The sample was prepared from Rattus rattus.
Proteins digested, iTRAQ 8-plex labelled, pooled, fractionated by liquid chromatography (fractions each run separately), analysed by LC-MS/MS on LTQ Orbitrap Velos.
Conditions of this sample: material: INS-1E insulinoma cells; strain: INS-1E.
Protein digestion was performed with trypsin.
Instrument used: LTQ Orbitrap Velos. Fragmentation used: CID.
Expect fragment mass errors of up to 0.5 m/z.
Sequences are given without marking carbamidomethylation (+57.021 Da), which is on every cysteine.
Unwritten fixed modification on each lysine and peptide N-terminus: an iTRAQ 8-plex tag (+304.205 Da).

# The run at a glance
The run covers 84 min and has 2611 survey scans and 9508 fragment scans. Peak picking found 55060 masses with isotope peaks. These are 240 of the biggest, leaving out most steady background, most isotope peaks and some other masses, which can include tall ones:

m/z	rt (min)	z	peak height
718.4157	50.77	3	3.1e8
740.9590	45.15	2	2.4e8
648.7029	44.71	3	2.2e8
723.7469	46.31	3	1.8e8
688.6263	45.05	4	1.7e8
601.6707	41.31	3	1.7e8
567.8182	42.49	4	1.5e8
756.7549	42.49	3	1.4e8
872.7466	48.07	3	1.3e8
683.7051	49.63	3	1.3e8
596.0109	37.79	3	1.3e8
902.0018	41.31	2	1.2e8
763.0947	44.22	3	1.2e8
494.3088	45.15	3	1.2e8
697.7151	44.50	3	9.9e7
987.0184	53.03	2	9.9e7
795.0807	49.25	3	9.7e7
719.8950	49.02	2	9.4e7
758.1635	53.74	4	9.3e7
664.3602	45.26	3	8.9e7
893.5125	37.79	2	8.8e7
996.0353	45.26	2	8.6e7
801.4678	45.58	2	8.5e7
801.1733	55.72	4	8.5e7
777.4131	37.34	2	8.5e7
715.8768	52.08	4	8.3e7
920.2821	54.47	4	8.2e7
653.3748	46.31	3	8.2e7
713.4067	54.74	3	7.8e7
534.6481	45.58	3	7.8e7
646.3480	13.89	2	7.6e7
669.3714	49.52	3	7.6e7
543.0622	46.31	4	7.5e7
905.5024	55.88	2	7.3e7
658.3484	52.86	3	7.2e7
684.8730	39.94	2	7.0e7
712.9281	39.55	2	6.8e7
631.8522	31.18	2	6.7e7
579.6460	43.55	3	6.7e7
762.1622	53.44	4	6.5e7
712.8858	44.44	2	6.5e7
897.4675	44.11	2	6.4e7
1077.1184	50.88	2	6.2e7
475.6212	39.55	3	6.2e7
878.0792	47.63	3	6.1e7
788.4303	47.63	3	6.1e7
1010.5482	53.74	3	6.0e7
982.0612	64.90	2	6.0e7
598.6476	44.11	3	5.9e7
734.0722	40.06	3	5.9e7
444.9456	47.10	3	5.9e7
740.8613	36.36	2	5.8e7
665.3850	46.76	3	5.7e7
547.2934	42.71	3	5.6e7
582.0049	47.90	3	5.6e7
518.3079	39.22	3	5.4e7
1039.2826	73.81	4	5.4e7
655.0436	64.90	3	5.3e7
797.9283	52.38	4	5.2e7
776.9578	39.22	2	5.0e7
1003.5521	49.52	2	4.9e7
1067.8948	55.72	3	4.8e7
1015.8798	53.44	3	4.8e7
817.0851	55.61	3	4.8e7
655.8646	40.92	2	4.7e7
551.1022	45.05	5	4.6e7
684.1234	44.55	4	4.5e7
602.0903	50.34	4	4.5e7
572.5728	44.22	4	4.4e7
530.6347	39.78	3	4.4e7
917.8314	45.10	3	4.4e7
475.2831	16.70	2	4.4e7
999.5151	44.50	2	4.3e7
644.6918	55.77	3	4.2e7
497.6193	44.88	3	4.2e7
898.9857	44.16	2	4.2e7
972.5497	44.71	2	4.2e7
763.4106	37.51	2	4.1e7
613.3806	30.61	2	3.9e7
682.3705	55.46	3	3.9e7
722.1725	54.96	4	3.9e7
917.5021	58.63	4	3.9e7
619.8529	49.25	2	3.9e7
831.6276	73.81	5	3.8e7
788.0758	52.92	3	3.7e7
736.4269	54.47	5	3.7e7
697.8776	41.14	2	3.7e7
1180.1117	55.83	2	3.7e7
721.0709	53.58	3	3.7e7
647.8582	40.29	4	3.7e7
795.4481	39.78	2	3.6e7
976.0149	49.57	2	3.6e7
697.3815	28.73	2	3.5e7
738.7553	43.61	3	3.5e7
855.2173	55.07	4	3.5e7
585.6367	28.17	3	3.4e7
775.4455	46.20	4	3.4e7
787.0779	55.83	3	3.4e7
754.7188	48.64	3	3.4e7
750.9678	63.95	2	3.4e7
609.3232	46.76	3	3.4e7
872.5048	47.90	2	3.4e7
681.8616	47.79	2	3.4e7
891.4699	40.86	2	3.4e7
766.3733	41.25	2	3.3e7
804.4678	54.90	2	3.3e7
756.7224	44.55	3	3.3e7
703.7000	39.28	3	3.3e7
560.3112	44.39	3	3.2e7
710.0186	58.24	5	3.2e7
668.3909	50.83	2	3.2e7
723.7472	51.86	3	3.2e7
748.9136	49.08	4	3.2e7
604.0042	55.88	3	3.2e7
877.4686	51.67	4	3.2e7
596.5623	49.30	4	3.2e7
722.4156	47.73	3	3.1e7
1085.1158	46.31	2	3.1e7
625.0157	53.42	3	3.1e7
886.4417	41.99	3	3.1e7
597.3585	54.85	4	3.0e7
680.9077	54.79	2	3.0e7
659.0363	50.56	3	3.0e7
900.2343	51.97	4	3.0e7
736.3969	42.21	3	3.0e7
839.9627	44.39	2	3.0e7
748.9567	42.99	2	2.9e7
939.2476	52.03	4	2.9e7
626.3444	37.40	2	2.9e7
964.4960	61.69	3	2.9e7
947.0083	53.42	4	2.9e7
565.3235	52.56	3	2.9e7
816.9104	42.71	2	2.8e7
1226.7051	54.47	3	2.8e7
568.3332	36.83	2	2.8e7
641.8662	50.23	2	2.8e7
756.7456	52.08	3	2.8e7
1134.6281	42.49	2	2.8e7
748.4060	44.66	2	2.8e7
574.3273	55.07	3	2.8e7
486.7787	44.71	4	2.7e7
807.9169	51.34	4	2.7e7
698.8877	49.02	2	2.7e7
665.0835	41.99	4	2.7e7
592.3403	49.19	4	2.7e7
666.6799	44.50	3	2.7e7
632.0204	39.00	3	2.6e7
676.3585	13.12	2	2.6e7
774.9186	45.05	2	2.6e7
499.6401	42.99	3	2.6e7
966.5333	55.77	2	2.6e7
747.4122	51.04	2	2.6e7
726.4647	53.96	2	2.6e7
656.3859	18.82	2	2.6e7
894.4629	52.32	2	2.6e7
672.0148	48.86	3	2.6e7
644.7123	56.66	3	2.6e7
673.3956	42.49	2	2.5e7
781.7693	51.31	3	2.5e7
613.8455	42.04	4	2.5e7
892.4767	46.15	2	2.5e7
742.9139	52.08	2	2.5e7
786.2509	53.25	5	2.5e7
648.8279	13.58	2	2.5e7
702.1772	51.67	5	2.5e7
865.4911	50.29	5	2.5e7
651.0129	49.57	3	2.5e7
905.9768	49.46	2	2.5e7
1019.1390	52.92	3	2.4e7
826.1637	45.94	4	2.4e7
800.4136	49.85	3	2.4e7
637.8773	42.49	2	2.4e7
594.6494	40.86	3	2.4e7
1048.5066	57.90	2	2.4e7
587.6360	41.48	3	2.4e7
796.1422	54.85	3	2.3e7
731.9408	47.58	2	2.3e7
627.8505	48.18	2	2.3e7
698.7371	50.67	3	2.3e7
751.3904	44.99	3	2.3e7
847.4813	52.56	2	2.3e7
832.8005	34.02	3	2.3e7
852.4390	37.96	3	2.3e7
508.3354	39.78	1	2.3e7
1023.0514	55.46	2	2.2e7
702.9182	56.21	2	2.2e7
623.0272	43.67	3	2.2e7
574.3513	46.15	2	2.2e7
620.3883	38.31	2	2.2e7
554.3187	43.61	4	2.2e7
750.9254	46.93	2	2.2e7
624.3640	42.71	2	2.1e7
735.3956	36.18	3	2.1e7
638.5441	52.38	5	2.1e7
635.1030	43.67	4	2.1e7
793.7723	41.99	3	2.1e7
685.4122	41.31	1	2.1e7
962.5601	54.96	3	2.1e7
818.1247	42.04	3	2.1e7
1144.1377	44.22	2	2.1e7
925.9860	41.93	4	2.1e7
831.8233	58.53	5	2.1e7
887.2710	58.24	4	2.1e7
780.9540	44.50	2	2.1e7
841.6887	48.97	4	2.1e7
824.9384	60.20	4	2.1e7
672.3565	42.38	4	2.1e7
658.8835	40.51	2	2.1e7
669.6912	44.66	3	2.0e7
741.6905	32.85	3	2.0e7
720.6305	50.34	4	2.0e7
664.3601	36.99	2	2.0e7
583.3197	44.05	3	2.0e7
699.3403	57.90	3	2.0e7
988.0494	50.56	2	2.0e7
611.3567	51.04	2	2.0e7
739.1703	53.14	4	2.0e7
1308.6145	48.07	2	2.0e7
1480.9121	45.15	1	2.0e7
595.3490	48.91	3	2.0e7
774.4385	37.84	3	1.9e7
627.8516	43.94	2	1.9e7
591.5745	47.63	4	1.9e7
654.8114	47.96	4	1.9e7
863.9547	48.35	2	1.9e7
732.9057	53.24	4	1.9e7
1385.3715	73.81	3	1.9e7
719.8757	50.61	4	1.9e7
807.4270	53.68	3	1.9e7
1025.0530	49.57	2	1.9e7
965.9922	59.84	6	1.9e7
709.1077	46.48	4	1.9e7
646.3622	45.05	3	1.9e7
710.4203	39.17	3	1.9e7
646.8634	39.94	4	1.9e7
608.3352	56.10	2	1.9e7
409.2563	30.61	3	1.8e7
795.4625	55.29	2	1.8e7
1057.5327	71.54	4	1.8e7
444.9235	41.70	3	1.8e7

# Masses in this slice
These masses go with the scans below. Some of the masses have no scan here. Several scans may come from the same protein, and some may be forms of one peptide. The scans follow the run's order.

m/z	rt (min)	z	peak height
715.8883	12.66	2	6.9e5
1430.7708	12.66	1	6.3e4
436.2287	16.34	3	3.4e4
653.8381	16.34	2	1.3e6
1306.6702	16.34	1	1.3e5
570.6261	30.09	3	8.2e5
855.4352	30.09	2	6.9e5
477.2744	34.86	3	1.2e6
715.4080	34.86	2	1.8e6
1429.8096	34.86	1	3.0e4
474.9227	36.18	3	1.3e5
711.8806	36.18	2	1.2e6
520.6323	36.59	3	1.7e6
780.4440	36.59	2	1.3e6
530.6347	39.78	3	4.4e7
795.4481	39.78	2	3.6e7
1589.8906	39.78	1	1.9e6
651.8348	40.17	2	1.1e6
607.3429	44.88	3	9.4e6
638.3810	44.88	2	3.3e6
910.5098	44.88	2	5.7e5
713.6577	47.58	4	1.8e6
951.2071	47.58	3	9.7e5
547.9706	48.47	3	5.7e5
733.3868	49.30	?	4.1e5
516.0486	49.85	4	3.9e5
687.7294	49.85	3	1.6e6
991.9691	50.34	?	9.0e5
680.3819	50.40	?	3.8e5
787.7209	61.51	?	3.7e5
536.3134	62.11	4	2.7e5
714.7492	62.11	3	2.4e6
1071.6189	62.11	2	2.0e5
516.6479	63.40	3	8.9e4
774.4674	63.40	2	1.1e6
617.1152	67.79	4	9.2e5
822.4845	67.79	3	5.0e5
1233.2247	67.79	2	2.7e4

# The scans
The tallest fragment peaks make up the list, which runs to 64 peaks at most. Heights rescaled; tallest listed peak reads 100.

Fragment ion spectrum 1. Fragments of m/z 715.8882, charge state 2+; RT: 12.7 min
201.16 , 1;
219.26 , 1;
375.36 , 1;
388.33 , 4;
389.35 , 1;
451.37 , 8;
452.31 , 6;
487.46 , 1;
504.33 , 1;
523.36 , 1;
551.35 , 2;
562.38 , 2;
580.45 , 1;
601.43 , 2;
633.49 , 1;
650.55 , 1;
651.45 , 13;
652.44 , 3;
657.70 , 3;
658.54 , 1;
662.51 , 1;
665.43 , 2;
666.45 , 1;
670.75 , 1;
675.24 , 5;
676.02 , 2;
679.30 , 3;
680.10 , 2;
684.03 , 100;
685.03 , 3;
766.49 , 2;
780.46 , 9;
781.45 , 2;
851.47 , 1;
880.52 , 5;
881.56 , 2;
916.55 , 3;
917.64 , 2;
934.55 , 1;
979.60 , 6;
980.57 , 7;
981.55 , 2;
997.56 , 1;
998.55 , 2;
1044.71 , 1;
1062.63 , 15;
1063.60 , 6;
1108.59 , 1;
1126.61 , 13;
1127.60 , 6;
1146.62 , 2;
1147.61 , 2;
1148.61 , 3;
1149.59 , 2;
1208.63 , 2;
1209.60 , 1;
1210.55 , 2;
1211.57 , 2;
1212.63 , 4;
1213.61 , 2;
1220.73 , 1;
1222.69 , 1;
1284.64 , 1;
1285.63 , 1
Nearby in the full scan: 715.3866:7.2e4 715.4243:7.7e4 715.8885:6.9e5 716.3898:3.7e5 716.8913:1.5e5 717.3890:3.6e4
Suggested sequence: M[+15.9949]VNDAEK (confidence 99%)
From: Endoplasmic reticulum chaperone BiP (Hspa5, P06761, Rattus norvegicus)
Matched peaks: 651.45: y3; 780.46: b4; 451.37: y1; 980.57: b6; 979.60: y6; 452.31: b1; 880.52: y5; 652.44: y3 M+1; 781.45: b4 M+1; 766.49: y4; 551.35: b2; 665.43: b3; 981.55: b6 M+1; 881.56: y5 M+1; 666.45: b3 M+1

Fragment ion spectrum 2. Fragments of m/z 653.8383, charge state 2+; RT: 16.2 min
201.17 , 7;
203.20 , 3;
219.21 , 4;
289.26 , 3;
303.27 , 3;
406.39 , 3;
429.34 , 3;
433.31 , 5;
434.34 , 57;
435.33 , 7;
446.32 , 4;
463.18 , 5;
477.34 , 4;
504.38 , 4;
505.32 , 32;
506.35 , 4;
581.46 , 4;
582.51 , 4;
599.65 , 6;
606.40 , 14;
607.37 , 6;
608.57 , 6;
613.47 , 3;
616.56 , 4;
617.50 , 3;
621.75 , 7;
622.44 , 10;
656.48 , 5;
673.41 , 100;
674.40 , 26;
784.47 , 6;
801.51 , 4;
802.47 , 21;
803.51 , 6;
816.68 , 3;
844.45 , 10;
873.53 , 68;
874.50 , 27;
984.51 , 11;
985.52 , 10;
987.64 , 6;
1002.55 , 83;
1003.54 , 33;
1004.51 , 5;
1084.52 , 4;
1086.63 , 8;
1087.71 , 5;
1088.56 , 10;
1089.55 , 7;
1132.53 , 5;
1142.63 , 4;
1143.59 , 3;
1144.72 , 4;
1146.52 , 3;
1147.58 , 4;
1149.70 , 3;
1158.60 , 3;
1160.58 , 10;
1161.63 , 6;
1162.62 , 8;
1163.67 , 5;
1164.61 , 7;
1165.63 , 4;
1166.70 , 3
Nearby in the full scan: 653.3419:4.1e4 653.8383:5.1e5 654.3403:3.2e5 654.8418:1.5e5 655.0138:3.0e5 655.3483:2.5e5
Suggested sequence: EAEPLCQR (confidence 99%)
From: Kinesin light chain 3 (Klc3, Q68G30, Rattus norvegicus) (or a close relative)
Matched peaks: 673.41: y5; 873.53: y7; 434.34: b1; 505.32: b2; 874.50: y7 M+1; 674.40: y5 M+1; 802.47: y6; 606.40: a3; 844.45: b5; 435.33: b1 M+1; 803.51: y6 M+1; 784.47: y6-H2O; 463.18: y3; 656.48: y5-NH3; 1132.53: b7; 446.32: y3-NH3; 477.34: a2; 506.35: b2 M+1; 303.27: y2; 406.39: a1

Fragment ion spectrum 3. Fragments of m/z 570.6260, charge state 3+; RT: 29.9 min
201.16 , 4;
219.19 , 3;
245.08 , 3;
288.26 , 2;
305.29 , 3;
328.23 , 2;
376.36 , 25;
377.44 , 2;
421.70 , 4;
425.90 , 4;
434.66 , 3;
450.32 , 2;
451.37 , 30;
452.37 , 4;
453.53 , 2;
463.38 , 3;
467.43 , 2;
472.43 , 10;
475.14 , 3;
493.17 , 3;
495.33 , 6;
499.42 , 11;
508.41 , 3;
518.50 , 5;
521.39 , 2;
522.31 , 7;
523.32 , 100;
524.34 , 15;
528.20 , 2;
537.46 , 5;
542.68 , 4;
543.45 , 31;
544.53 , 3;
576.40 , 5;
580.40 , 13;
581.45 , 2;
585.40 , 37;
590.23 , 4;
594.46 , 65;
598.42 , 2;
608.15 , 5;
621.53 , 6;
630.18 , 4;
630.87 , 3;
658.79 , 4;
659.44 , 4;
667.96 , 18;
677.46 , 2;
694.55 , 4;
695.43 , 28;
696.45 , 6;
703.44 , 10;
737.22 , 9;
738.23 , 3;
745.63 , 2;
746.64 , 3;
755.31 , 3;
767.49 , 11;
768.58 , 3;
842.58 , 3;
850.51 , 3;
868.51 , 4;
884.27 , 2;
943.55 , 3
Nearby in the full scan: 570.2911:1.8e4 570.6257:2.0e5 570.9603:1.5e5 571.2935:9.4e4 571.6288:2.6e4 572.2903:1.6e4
Suggested sequence: AFPM[+15.9949]TM[+15.9949]DEK (confidence 99%)
From: Cullin-3 (Cul3, B5DF89, Rattus norvegicus)
Matched peaks: 523.32: b2; 594.46: y7²⁺; 585.40: y7-H2O²⁺; 451.37: y1; 695.43: y3; 376.36: b1; 667.96: y8²⁺; 524.34: b2 M+1; 580.40: y2; 499.42: b6-H2O²⁺; 767.49: b4; 472.43: y5²⁺; 495.33: a2; 696.45: y3 M+1; 868.51: b5; 452.37: y1 M+1; 943.55: y5; 842.58: y4; 768.58: b4 M+1; 850.51: b5-H2O; 377.44: b1 M+1; 677.46: y3-H2O; 581.45: y2 M+1

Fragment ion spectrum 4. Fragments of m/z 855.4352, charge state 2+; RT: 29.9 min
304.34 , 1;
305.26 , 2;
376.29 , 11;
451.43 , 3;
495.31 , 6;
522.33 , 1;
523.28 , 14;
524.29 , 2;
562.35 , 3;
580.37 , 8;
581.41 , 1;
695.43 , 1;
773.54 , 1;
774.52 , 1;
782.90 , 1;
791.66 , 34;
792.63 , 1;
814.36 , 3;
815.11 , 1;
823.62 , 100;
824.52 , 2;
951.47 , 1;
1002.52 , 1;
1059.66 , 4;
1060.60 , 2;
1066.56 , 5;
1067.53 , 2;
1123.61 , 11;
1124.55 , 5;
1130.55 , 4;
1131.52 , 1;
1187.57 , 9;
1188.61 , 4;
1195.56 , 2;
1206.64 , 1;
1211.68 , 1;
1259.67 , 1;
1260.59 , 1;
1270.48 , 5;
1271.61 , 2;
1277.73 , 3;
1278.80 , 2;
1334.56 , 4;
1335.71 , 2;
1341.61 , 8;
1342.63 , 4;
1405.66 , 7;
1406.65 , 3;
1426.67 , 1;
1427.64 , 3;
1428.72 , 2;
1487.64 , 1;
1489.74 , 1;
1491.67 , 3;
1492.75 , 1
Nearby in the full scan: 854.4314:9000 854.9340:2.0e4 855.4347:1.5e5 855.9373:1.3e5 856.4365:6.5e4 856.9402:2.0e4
The same neutral mass as scan 3, in a different charge state and at about the same time. Recurring here: that scan's b1, b2, y1, y2 and y3.
Suggested sequence: AFPM[+15.9949]TM[+15.9949]DEK (confidence 99%)
From: Cullin-3 (Cul3, B5DF89, Rattus norvegicus)
Matched peaks: 523.28: b2; 376.29: b1; 1187.57: y7; 580.37: y2; 495.31: a2; 1130.55: b7; 1334.56: y8; 1188.61: y7 M+1; 562.35: y2-H2O; 451.43: y1; 524.29: b2 M+1; 1335.71: y8 M+1; 1131.52: b7 M+1; 581.41: y2 M+1; 695.43: y3

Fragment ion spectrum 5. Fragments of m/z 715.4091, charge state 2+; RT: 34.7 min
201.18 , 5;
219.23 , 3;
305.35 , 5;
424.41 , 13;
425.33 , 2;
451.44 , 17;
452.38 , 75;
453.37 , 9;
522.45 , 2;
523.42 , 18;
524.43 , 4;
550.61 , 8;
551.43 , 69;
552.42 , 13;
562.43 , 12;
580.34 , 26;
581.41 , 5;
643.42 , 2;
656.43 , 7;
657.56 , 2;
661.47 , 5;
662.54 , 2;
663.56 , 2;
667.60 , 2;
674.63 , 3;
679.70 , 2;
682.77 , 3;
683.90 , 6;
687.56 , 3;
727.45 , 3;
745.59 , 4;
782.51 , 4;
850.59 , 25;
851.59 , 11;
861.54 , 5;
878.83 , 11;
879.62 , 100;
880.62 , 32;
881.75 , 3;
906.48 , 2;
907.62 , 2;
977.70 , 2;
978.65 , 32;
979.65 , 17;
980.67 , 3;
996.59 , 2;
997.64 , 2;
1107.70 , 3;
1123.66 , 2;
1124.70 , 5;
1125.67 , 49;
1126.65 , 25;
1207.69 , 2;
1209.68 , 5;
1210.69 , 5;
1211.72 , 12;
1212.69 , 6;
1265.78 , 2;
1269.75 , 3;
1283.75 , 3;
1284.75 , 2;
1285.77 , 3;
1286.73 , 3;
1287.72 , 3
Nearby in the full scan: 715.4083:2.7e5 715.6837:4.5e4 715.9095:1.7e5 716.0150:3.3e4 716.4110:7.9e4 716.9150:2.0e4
Suggested sequence: FVPSDEK (confidence 95%)
From: Parafibromin (Cdc73, Q4V8C8, Rattus norvegicus)
Matched peaks: 879.62: y5; 452.38: b1; 551.43: b2; 978.65: y6; 880.62: y5 M+1; 580.34: y2; 850.59: b5; 523.42: a2; 451.44: y1; 979.65: b6; 552.42: b2 M+1; 424.41: a1; 562.43: y2-H2O; 851.59: b5 M+1; 453.37: b1 M+1; 861.54: y5-H2O; 581.41: y2 M+1; 782.51: y4; 980.67: b6 M+1

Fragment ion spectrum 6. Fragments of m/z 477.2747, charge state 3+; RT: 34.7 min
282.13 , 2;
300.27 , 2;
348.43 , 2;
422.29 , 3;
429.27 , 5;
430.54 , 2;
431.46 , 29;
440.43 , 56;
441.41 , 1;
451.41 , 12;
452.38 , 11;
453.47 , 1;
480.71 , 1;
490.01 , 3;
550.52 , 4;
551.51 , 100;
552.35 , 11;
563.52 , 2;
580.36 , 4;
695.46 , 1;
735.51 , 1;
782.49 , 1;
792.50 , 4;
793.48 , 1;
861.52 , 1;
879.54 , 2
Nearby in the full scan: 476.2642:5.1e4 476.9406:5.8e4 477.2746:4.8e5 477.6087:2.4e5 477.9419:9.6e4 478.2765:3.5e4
The same neutral mass as scan 5, in a different charge state and at about the same time. Recurring here: scan 5's b2, y1, y2, y4 and y5.
Suggested sequence: FVPSDEK (confidence 99%)
From: Parafibromin (Cdc73, Q4V8C8, Rattus norvegicus)
Matched peaks: 551.51: b2; 440.43: y5²⁺; 431.46: y5-H2O²⁺; 451.41: y1; 552.35: b2 M+1; 580.36: y2; 490.01: y6²⁺; 563.52: y2-NH3; 879.54: y5; 735.51: b4; 782.49: y4

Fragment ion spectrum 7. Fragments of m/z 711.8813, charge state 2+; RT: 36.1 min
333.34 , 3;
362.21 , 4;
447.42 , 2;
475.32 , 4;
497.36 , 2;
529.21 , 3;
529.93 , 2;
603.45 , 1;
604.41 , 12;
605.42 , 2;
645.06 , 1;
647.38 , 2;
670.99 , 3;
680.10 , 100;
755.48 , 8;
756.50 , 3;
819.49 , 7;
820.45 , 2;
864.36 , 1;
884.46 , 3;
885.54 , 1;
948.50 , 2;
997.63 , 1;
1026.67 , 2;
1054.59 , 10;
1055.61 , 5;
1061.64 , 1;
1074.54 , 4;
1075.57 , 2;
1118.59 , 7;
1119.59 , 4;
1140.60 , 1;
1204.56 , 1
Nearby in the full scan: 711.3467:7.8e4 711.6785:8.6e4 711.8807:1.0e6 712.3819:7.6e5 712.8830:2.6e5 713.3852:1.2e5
Suggested sequence: GLEPM[+15.9949]LEASR (confidence 90%)
From: Coiled-coil and C2 domain-containing protein 1A (Cc2d1a, Q66HA5, Rattus norvegicus)
Matched peaks: 604.41: b3; 819.49: y7; 362.21: b1; 475.32: b2; 333.34: y3; 447.42: a2; 605.42: b3 M+1

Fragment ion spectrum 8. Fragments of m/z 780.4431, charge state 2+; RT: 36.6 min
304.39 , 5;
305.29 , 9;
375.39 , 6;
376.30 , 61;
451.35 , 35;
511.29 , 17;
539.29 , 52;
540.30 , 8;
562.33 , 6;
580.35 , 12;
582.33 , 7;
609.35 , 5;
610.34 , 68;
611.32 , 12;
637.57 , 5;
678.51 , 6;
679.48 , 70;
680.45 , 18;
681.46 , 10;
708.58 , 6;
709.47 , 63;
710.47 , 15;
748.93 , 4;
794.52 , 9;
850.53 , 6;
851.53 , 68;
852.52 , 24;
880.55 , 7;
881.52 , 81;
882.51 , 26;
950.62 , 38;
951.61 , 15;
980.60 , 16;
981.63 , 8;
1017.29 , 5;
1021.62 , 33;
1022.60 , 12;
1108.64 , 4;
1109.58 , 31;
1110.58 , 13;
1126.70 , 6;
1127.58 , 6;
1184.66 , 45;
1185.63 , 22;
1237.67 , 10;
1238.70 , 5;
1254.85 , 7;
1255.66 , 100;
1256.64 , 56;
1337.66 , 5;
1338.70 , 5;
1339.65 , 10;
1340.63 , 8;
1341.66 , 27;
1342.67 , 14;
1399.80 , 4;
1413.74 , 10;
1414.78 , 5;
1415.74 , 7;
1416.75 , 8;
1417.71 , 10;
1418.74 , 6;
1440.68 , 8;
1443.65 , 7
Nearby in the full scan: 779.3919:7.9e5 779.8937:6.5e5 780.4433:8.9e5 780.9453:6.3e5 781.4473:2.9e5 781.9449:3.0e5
Suggested sequence: AYAVGDVEK (confidence 99%)
From: Cell division cycle 23 (Cdc23, A0A8I6AB31, Rattus norvegicus)
Matched peaks: 881.52: b6; 679.48: y3; 851.53: y5; 610.34: b3; 709.47: b4; 376.30: b1; 539.29: b2; 1184.66: y8; 950.62: y6; 451.35: y1; 1021.62: y7; 1109.58: b8; 882.51: b6 M+1; 852.52: y5 M+1; 1185.63: y8 M+1; 680.45: y3 M+1; 511.29: a2 or y7²⁺; 980.60: b7; 951.61: y6 M+1; 710.47: b4 M+1; 1110.58: b8 M+1; 580.35: y2; 611.32: b3 M+1; 1022.60: y7 M+1; 794.52: y4; 981.63: b7 M+1; 540.30: b2 M+1; 582.33: a3; 562.33: y2-H2O

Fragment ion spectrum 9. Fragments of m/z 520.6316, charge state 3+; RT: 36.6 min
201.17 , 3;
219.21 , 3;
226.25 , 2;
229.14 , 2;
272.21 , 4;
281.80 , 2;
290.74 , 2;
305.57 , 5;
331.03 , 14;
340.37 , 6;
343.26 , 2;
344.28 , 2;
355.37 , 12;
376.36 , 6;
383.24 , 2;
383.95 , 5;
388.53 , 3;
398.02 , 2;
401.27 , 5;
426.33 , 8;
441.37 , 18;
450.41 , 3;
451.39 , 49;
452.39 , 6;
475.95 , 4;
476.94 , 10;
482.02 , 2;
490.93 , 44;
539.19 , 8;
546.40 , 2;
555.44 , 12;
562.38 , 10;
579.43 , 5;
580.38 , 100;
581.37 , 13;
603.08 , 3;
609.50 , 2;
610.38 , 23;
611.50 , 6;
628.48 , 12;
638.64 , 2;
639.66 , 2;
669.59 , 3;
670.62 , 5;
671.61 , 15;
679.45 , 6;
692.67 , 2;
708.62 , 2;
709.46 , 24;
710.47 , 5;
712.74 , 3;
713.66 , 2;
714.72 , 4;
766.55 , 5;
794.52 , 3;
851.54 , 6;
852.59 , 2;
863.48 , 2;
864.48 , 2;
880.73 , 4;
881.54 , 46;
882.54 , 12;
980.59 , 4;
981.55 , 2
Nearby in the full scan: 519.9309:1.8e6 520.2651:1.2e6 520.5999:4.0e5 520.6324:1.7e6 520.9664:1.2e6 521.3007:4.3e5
Same neutral mass as scan 8, at another charge and at about the same time. The peaks in common include scan 8's b4, b6, b7, y1, y2, y3, y4 and y5.
Suggested sequence: AYAVGDVEK (confidence 99%)
From: Cell division cycle 23 (Cdc23, A0A8I6AB31, Rattus norvegicus)
Matched peaks: 580.38: y2; 451.39: y1; 881.54: b6; 490.93: b7²⁺; 709.46: b4; 610.38: b3; 441.37: b6²⁺; 581.37: y2 M+1; 355.37: b4²⁺; 555.44: b8²⁺; 882.54: b6 M+1; 562.38: y2-H2O; 426.33: y5²⁺; 611.50: b3 M+1; 851.54: y5; 679.45: y3; 452.39: y1 M+1; 340.37: y3²⁺; 376.36: b1; 766.55: b5; 710.47: b4 M+1; 383.95: b5²⁺; 980.59: b7; 475.95: y6²⁺; 794.52: y4; 290.74: y2²⁺; 863.48: b6-H2O; 398.02: y4²⁺; 981.55: b7 M+1; 864.48: b6-H2O M+1; 852.59: y5 M+1

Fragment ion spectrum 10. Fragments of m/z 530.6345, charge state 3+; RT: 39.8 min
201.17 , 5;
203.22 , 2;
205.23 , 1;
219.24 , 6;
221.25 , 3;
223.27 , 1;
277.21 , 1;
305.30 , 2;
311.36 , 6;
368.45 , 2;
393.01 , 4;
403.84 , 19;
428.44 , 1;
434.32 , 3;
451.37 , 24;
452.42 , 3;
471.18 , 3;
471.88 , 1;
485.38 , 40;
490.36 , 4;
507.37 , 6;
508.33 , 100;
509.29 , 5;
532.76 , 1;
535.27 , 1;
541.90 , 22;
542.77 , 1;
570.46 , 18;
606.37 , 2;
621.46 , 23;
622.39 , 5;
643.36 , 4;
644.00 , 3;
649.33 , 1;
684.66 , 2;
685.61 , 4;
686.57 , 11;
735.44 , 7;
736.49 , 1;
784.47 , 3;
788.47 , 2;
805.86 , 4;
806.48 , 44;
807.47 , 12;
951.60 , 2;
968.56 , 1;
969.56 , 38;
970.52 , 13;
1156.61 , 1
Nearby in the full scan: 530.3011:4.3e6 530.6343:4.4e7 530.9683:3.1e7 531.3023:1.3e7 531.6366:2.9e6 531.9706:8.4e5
Suggested sequence: ETAEAYLGK (confidence 99%)
From: Endoplasmic reticulum chaperone BiP (Hspa5, P06761, Rattus norvegicus)
Matched peaks: 508.33: y2; 806.48: b5; 485.38: b6²⁺; 969.56: b6; 451.37: y1; 621.46: y3; 541.90: b7²⁺; 403.84: b5²⁺; 570.46: b8²⁺; 970.52: b6 M+1; 807.47: b5 M+1; 735.44: b4; 311.36: y3²⁺; 507.37: a2; 509.29: y2 M+1; 622.39: y3 M+1; 490.36: y2-H2O; 393.01: y4²⁺; 434.32: b1; 784.47: y4; 452.42: y1 M+1; 606.37: b3; 368.45: b4²⁺; 736.49: b4 M+1

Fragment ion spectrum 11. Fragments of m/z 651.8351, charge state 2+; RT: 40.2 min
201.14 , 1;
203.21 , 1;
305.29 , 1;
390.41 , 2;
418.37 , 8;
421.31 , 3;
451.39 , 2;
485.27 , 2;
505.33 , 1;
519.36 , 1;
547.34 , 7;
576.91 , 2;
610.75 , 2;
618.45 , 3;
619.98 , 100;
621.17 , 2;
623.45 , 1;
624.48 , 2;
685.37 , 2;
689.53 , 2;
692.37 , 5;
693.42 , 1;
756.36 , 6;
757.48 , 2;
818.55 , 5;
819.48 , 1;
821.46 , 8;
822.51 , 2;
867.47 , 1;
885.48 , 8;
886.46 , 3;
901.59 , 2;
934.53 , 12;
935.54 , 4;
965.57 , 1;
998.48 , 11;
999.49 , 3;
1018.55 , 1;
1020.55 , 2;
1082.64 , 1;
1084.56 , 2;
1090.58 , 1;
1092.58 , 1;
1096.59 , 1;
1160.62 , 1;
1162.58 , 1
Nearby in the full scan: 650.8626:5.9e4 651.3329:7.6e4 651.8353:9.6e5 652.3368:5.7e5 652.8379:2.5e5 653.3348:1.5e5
Suggested sequence: LEAAEM[+15.9949]YR (confidence 99%)
From: Uridine 5'-monophosphate synthase (Umps, A0ABK0M2N2, Rattus norvegicus)
Matched peaks: 418.37: b1; 885.48: y7; 547.34: b2; 756.36: y6; 818.55: b5; 618.45: b3; 886.46: y7 M+1; 689.53: b4; 485.27: y3; 757.48: y6 M+1; 965.57: b6; 819.48: b5 M+1

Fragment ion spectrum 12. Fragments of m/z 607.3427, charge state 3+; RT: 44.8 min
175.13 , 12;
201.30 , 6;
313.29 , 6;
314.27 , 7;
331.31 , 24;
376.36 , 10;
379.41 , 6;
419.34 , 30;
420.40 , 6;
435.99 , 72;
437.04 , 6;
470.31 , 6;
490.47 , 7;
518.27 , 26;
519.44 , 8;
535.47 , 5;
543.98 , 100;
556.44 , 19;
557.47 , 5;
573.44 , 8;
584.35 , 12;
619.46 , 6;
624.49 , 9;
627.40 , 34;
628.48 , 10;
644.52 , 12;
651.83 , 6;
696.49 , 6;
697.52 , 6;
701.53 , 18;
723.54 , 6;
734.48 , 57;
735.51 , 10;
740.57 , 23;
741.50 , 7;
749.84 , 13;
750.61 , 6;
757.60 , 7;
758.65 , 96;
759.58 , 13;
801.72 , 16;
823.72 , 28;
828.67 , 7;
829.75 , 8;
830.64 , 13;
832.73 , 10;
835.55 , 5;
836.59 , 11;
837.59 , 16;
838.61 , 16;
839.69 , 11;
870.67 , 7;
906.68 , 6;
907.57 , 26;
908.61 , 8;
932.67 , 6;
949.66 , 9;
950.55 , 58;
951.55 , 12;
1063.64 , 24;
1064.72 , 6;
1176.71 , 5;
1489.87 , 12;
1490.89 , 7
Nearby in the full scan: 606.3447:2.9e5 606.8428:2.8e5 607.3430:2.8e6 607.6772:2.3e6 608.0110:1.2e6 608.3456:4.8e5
Suggested sequence: NVTDTDILALERR (confidence 99%)
From: G protein-coupled receptor 89 (Predicted), isoform CRA_b (Gpr89b, A6K3A0, Rattus norvegicus)
Matched peaks: 543.98: y9²⁺; 435.99: y7²⁺; 950.55: b6; 734.48: b4; 627.40: y5-NH3; 419.34: b1; 823.72: b12²⁺; 518.27: b2; 1063.64: b7; 331.31: y2; 556.44: y4-NH3; 701.53: y12²⁺; 1489.87: b11; 644.52: y5; 951.55: b6 M+1; 175.13: y1; 628.48: y5-NH3 M+1; 735.51: b4 M+1; 624.49: b9²⁺; 573.44: y4; 519.44: b2 M+1; 490.47: a2; 757.60: y6; 870.67: y7; 314.27: y2-NH3; 1490.89: b11 M+1; 1064.72: b7 M+1; 619.46: b3; 313.29: y2-H2O; 379.41: y6²⁺; 420.40: b1 M+1; 651.83: y11²⁺; 557.47: y4-NH3 M+1; 1176.71: b8; 835.55: b5

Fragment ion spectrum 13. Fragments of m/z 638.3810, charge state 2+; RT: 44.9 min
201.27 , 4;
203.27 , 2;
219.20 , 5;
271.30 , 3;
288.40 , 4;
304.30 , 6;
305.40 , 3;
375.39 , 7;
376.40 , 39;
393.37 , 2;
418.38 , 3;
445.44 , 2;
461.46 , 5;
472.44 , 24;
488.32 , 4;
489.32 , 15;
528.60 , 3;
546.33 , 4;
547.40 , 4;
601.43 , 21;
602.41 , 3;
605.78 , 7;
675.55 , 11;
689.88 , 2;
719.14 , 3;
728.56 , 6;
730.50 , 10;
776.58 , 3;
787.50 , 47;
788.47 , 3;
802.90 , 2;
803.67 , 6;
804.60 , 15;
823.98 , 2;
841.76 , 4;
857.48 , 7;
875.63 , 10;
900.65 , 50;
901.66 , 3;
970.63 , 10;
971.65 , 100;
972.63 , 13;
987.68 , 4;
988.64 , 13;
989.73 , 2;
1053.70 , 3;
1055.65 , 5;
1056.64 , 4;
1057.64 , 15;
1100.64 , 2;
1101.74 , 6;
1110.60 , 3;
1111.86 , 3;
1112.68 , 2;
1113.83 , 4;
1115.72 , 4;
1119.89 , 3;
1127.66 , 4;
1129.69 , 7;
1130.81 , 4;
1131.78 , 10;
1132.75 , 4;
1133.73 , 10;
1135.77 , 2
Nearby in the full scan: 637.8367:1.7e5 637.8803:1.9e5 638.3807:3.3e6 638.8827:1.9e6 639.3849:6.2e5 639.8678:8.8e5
Suggested sequence: ALGEEALLR (confidence 99%)
From: SEC14-like protein 1 (Sec14l1, A6HL08, Rattus norvegicus)
Matched peaks: 900.65: y8; 787.50: y7; 376.40: b1; 472.44: y4; 601.43: y5; 489.32: b2; 804.60: b5; 988.64: b7; 675.55: b4; 970.63: b7-H2O; 730.50: y6; 875.63: b6; 857.48: b6-H2O; 1101.74: b8; 461.46: a2; 288.40: y2; 546.33: b3; 788.47: y7 M+1; 901.66: y8 M+1; 271.30: y2-NH3; 776.58: a5; 602.41: y5 M+1; 989.73: b7 M+1

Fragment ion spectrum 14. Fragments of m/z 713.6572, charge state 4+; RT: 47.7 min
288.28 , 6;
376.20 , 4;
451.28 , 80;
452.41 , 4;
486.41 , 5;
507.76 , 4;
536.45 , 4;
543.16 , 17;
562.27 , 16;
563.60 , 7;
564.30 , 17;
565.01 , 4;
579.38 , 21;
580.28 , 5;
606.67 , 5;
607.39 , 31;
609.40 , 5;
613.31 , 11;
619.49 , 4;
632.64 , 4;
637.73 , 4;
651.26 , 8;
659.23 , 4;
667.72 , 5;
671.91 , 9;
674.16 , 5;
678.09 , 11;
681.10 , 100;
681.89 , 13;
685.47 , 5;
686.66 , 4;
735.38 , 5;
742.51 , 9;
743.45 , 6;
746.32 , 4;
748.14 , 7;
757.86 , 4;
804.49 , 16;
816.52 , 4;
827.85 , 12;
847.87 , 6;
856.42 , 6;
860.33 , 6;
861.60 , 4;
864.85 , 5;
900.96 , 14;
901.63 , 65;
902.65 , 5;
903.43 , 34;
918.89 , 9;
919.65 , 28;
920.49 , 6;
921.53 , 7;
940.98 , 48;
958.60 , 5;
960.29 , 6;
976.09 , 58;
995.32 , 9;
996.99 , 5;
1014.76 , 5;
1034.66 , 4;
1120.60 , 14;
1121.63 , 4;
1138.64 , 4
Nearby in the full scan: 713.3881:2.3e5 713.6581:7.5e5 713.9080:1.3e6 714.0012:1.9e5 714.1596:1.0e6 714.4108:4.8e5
Suggested sequence: RLDPDAIPSPQLTELPPQQK (confidence 99%)
From: SEC24 homolog C, COPII coat complex component (Sec24c, A0A0G2K626, Rattus norvegicus)
Matched peaks: 451.28: y1; 901.63: y5; 976.09: y15²⁺ or b15²⁺; 940.98: y14²⁺; 919.65: b14²⁺; 579.38: y2; 543.16: b7²⁺; 562.27: y2-NH3; 804.49: y4; 580.28: y2 M+1; 1014.76: y6; 902.65: y5 M+1; 452.41: y1 M+1

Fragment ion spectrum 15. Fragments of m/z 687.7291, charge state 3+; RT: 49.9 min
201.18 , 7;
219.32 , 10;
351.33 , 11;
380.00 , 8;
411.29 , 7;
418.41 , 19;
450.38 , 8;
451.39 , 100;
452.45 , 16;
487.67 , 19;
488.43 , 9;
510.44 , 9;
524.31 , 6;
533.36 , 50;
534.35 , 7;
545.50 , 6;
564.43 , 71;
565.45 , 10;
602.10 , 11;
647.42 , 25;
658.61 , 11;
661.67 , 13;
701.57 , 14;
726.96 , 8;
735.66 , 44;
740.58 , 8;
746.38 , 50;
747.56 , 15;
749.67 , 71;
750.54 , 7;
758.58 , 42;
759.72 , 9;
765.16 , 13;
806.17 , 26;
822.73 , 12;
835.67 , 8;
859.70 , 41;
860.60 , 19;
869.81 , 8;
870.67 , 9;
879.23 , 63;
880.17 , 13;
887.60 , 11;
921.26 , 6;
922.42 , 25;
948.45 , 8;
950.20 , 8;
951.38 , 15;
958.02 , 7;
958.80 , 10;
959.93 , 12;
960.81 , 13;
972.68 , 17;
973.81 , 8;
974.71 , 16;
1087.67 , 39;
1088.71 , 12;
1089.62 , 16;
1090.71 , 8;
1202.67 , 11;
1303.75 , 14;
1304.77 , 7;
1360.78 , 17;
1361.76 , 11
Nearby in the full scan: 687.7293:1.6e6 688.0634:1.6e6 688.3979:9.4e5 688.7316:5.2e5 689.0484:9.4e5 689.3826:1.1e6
Suggested sequence: LDNVLLDSEGHIK (confidence 99%)
From: Protein kinase C iota type (Prkci, F1M7Y5, Rattus norvegicus)
Matched peaks: 451.39: y1; 749.67: b11²⁺; 564.43: y2; 533.36: b2; 746.38: b4; 758.58: y4; 859.70: b5; 1087.67: b7; 806.17: b12²⁺; 647.42: b3; 418.41: b1; 860.60: b5 M+1; 487.67: y6²⁺; 1360.78: b10; 972.68: b6; 1089.62: y7; 452.45: y1 M+1; 974.71: y6; 747.56: b4 M+1; 701.57: y3; 1303.75: b9; 765.16: y11²⁺; 1088.71: b7 M+1; 822.73: y12²⁺; 602.10: y8²⁺; 1361.76: b10 M+1; 658.61: y9²⁺; 887.60: y5; 1202.67: y8; 351.33: y3²⁺; 565.45: y2 M+1; 759.72: y4 M+1; 510.44: y11³⁺; 973.81: b6 M+1; 740.58: b11-H2O²⁺ or y4-H2O; 380.00: y4²⁺; 1090.71: y7 M+1; 534.35: b2 M+1; 1304.77: b9 M+1; 545.50: y7²⁺

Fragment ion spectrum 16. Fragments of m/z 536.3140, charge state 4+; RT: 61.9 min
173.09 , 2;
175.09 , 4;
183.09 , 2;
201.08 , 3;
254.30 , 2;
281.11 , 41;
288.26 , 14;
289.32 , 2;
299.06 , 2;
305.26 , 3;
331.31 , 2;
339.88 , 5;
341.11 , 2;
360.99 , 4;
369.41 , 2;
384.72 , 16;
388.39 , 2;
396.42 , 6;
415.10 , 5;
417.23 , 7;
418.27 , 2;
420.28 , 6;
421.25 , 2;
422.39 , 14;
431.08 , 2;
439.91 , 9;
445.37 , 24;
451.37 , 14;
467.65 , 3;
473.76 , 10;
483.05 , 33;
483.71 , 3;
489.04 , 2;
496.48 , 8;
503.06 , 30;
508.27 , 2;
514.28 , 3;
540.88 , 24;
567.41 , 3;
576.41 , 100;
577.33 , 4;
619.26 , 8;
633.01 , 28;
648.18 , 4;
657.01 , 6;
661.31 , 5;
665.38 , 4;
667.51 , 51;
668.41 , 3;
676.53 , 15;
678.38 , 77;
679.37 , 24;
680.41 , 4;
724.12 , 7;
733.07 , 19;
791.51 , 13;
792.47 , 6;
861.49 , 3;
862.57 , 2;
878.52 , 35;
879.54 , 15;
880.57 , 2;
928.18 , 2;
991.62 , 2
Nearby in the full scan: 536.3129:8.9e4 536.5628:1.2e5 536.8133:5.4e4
Suggested sequence: DIDKALSIFNELR (confidence 99%)
From: Cell division cycle 23 (Cdc23, A0A8I6AB31, Rattus norvegicus)
Matched peaks: 576.41: b5²⁺; 678.38: y5; 667.51: b7-H2O²⁺; 878.52: y7; 633.01: b6²⁺; 679.37: y5 M+1; 540.88: b4²⁺; 733.07: b8²⁺; 879.54: y7 M+1; 676.53: b7²⁺; 288.26: y2; 791.51: y6; 439.91: y7²⁺; 496.48: y8²⁺; 417.23: y3; 420.28: b1; 396.42: y6²⁺; 792.47: y6 M+1; 339.88: y5²⁺; 175.09: y1; 514.28: y4-NH3; 861.49: y7-NH3; 421.25: b1 M+1; 928.18: b11²⁺; 991.62: y8; 862.57: y7-NH3 M+1; 418.27: y3 M+1

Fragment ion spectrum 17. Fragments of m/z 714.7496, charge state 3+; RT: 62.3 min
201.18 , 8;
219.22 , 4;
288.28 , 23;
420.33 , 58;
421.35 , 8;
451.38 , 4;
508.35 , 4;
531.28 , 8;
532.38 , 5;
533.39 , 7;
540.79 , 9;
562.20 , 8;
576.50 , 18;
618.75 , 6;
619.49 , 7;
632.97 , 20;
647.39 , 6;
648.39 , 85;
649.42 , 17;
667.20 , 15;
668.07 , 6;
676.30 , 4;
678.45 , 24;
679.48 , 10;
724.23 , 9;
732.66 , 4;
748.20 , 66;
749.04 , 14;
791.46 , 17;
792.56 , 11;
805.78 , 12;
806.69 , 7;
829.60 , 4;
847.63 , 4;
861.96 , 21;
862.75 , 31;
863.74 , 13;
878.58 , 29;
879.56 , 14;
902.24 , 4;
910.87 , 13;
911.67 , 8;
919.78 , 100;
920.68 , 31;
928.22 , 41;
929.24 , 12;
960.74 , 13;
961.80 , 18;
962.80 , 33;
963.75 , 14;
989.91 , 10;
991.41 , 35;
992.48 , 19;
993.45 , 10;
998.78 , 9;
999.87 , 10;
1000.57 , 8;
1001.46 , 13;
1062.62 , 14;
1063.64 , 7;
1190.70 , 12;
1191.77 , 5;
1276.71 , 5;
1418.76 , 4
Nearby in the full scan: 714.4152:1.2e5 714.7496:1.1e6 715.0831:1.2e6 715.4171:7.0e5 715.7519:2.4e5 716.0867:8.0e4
Same neutral mass as scan 16, in a different charge state and at about the same time. The peaks in common include scan 16's b5²⁺, b6²⁺, b11²⁺, y2, y5, y6, y7 and y8.
Suggested sequence: DIDKALSIFNELR (confidence 99%)
From: Cell division cycle 23 (Cdc23, A0A8I6AB31, Rattus norvegicus)
Matched peaks: 648.39: b3; 748.20: y10²⁺; 420.33: b1; 928.22: b11²⁺; 991.41: y8; 878.58: y7; 678.45: y5; 288.28: y2; 861.96: y12²⁺; 632.97: b6²⁺; 992.48: y8 M+1; 576.50: b5²⁺; 791.46: y6; 649.42: b3 M+1; 879.56: y7 M+1; 1062.62: y9; 805.78: y11²⁺; 792.56: y6 M+1; 679.48: y5 M+1; 724.23: b8-H2O²⁺; 540.79: b4²⁺; 531.28: y4; 421.35: b1 M+1; 533.39: b2

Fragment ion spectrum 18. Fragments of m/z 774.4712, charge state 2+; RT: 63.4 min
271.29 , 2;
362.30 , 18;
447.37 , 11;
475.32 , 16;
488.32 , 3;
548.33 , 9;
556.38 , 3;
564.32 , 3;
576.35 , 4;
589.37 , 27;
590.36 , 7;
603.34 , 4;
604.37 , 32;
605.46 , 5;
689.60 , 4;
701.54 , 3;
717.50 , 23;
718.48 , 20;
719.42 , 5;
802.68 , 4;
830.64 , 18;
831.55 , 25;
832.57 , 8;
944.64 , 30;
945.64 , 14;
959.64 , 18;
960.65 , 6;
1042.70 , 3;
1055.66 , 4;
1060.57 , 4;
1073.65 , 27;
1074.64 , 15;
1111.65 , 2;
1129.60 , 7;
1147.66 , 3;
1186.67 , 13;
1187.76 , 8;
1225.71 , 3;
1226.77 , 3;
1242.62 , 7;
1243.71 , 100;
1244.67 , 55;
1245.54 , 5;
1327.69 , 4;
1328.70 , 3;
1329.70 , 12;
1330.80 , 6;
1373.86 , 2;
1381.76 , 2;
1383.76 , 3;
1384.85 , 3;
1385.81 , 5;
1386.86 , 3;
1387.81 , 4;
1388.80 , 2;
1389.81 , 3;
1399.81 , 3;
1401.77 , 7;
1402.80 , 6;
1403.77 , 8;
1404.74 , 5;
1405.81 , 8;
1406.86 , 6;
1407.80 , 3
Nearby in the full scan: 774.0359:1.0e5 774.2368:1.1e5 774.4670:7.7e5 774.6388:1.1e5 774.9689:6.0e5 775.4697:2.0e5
Suggested sequence: GLELLETSLLR (confidence 99%)
From: FKBP-associated protein, isoform CRA_a (Glmn, A6KPI8, Rattus norvegicus)
Matched peaks: 604.37: b3; 944.64: y8; 589.37: y5; 1073.65: y9; 831.55: y7; 717.50: b4; 718.48: y6; 362.30: b1; 959.64: b6; 830.64: b5; 475.32: b2; 1074.64: y9 M+1; 945.64: y8 M+1; 1186.67: y10; 447.37: a2; 832.57: y7 M+1; 1187.76: y10 M+1; 590.36: y5 M+1; 1129.60: b8-H2O; 960.65: b6 M+1; 719.42: y6 M+1; 605.46: b3 M+1; 802.68: a5; 689.60: a4; 1055.66: y9-H2O; 576.35: a3; 1060.57: b7; 1042.70: b7-H2O; 488.32: y4; 1147.66: b8; 271.29: y2-NH3; 1373.86: b10

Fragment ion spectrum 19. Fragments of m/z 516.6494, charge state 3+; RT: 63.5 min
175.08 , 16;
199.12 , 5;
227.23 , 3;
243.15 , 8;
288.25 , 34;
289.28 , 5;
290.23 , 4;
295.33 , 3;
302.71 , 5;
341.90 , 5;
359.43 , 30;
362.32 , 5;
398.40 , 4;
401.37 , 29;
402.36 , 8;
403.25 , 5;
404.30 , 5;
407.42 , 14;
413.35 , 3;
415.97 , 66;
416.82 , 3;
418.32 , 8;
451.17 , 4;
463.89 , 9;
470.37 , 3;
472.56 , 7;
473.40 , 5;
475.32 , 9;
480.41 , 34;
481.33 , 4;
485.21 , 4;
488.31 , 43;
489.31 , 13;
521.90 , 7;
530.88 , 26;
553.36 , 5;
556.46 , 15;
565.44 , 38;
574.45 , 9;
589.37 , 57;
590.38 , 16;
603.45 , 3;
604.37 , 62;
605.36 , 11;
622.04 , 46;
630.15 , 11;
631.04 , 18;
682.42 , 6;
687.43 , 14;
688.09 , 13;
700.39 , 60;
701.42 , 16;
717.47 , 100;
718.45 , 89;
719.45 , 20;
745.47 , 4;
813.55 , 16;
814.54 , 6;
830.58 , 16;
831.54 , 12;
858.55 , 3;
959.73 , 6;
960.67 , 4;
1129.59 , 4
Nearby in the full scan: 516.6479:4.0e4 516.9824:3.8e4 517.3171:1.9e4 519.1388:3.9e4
Same neutral mass as scan 18, in a different charge state and at about the same time. Recurring here: that scan's b1, b2, b3, b4, b5, b6, y4 and y5.
Suggested sequence: GLELLETSLLR (confidence 99%)
From: FKBP-associated protein, isoform CRA_a (Glmn, A6KPI8, Rattus norvegicus)
Matched peaks: 717.47: b4; 415.97: b5²⁺; 604.37: b3; 589.37: y5; 622.04: b9-H2O²⁺; 488.31: y4; 565.44: b8-H2O²⁺; 288.25: y2; 480.41: b6²⁺; 359.43: b4²⁺ or y6²⁺; 401.37: y3; 530.88: b7²⁺; 631.04: b9²⁺; 175.08: y1; 813.55: y7-H2O; 590.38: y5 M+1; 830.58: b5; 687.43: b10²⁺; 489.31: y4 M+1; 605.36: b3 M+1; 475.32: b2; 463.89: y8-H2O²⁺; 574.45: b8²⁺; 402.36: y3 M+1; 521.90: b7-H2O²⁺; 959.73: b6; 814.54: y7-H2O M+1; 362.32: b1; 960.67: b6 M+1; 295.33: y5²⁺; 470.37: y4-H2O

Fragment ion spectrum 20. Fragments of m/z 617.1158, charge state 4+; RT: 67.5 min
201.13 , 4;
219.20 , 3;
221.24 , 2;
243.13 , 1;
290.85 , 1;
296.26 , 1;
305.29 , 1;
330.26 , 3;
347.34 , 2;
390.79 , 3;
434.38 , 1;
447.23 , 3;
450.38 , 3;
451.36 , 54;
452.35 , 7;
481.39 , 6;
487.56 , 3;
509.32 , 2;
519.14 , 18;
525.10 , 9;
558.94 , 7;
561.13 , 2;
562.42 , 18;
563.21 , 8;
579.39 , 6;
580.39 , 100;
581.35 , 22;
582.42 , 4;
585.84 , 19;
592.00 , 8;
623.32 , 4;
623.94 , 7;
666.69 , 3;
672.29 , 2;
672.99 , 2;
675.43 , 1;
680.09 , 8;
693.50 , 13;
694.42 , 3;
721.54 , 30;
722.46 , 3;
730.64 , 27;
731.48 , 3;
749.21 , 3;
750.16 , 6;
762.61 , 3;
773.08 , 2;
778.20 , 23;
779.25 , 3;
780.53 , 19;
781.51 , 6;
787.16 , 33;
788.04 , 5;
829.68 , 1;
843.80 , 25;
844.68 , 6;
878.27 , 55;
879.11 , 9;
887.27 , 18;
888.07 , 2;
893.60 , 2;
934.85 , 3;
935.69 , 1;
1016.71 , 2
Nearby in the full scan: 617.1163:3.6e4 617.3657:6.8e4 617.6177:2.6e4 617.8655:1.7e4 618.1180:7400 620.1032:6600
Suggested sequence: EGRLQEVIETLLSLEK (confidence 99%)
From: 26S proteasome non-ATPase regulatory subunit 12 (Psmd12, Q5XIC6, Rattus norvegicus)
Matched peaks: 580.39: y2; 878.27: b13-H2O²⁺; 451.36: y1; 787.16: b11²⁺; 721.54: b10-H2O²⁺; 730.64: b10²⁺; 843.80: b12²⁺; 778.20: b11-H2O²⁺; 581.35: y2 M+1; 780.53: y4; 887.27: b13²⁺; 562.42: y2-H2O; 693.50: y3; 680.09: b9²⁺; 452.35: y1 M+1; 558.94: b7²⁺; 781.51: y4 M+1; 694.42: y3 M+1; 390.79: y4²⁺

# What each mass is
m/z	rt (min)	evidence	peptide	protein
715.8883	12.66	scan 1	M[+15.9949]VNDAEK	Hspa5
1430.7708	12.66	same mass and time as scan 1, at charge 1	M[+15.9949]VNDAEK	Hspa5
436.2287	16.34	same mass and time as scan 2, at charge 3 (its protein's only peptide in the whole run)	EAEPLCQR	Klc3 (or a close relative) (rests on one peptide)
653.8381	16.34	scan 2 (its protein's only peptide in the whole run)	EAEPLCQR	Klc3 (or a close relative) (rests on one peptide)
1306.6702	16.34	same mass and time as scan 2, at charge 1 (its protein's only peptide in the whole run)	EAEPLCQR	Klc3 (or a close relative) (rests on one peptide)
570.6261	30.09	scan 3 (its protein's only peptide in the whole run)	AFPM[+15.9949]TM[+15.9949]DEK	Cul3 (rests on one peptide)
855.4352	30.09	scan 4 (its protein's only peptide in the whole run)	AFPM[+15.9949]TM[+15.9949]DEK	Cul3 (rests on one peptide)
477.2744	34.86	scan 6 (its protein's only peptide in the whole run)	FVPSDEK	Cdc73 (rests on one peptide)
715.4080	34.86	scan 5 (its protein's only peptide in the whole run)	FVPSDEK	Cdc73 (rests on one peptide)
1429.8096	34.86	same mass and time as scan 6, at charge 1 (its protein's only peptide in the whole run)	FVPSDEK	Cdc73 (rests on one peptide)
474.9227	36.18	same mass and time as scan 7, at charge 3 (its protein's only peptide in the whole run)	GLEPM[+15.9949]LEASR	Cc2d1a (rests on one peptide)
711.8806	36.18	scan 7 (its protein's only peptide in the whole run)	GLEPM[+15.9949]LEASR	Cc2d1a (rests on one peptide)
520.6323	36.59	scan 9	AYAVGDVEK	Cdc23
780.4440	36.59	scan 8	AYAVGDVEK	Cdc23
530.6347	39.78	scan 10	ETAEAYLGK	Hspa5
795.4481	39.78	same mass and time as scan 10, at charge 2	ETAEAYLGK	Hspa5
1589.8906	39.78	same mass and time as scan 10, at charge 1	ETAEAYLGK	Hspa5
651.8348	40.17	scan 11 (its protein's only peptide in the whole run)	LEAAEM[+15.9949]YR	Umps (rests on one peptide)
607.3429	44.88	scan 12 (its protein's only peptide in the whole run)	NVTDTDILALERR	Gpr89b (rests on one peptide)
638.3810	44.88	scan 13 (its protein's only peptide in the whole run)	ALGEEALLR	Sec14l1 (rests on one peptide)
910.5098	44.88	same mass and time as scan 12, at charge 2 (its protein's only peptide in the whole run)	NVTDTDILALERR	Gpr89b (rests on one peptide)
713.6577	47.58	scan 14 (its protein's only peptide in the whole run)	RLDPDAIPSPQLTELPPQQK	Sec24c (rests on one peptide)
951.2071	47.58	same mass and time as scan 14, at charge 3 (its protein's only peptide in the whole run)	RLDPDAIPSPQLTELPPQQK	Sec24c (rests on one peptide)
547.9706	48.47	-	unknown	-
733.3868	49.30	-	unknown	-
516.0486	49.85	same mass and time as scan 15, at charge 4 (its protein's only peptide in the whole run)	LDNVLLDSEGHIK	Prkci (rests on one peptide)
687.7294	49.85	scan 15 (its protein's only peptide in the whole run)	LDNVLLDSEGHIK	Prkci (rests on one peptide)
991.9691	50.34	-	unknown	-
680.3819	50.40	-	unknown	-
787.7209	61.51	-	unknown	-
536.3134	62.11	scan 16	DIDKALSIFNELR	Cdc23
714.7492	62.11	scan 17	DIDKALSIFNELR	Cdc23
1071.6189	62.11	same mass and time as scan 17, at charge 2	DIDKALSIFNELR	Cdc23
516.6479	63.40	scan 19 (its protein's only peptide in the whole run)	GLELLETSLLR	Glmn (rests on one peptide)
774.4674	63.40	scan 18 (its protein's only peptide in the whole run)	GLELLETSLLR	Glmn (rests on one peptide)
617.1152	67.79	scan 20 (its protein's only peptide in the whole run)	EGRLQEVIETLLSLEK	Psmd12 (rests on one peptide)
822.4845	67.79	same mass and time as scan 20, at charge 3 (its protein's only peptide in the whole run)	EGRLQEVIETLLSLEK	Psmd12 (rests on one peptide)
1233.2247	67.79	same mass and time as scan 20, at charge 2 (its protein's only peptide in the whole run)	EGRLQEVIETLLSLEK	Psmd12 (rests on one peptide)

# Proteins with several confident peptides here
- Scans 1 and 10: 2 peptides of Endoplasmic reticulum chaperone BiP (Hspa5, P06761, Rattus norvegicus). These scans cover residues 155-163 and 541-547 of its 654 residues.
- Scans 8, 9, 16 and 17: 2 peptides of Cell division cycle 23 (Cdc23, A0A8I6AB31, Rattus norvegicus). These scans cover residues 278-290 and 459-467 of its 597 residues.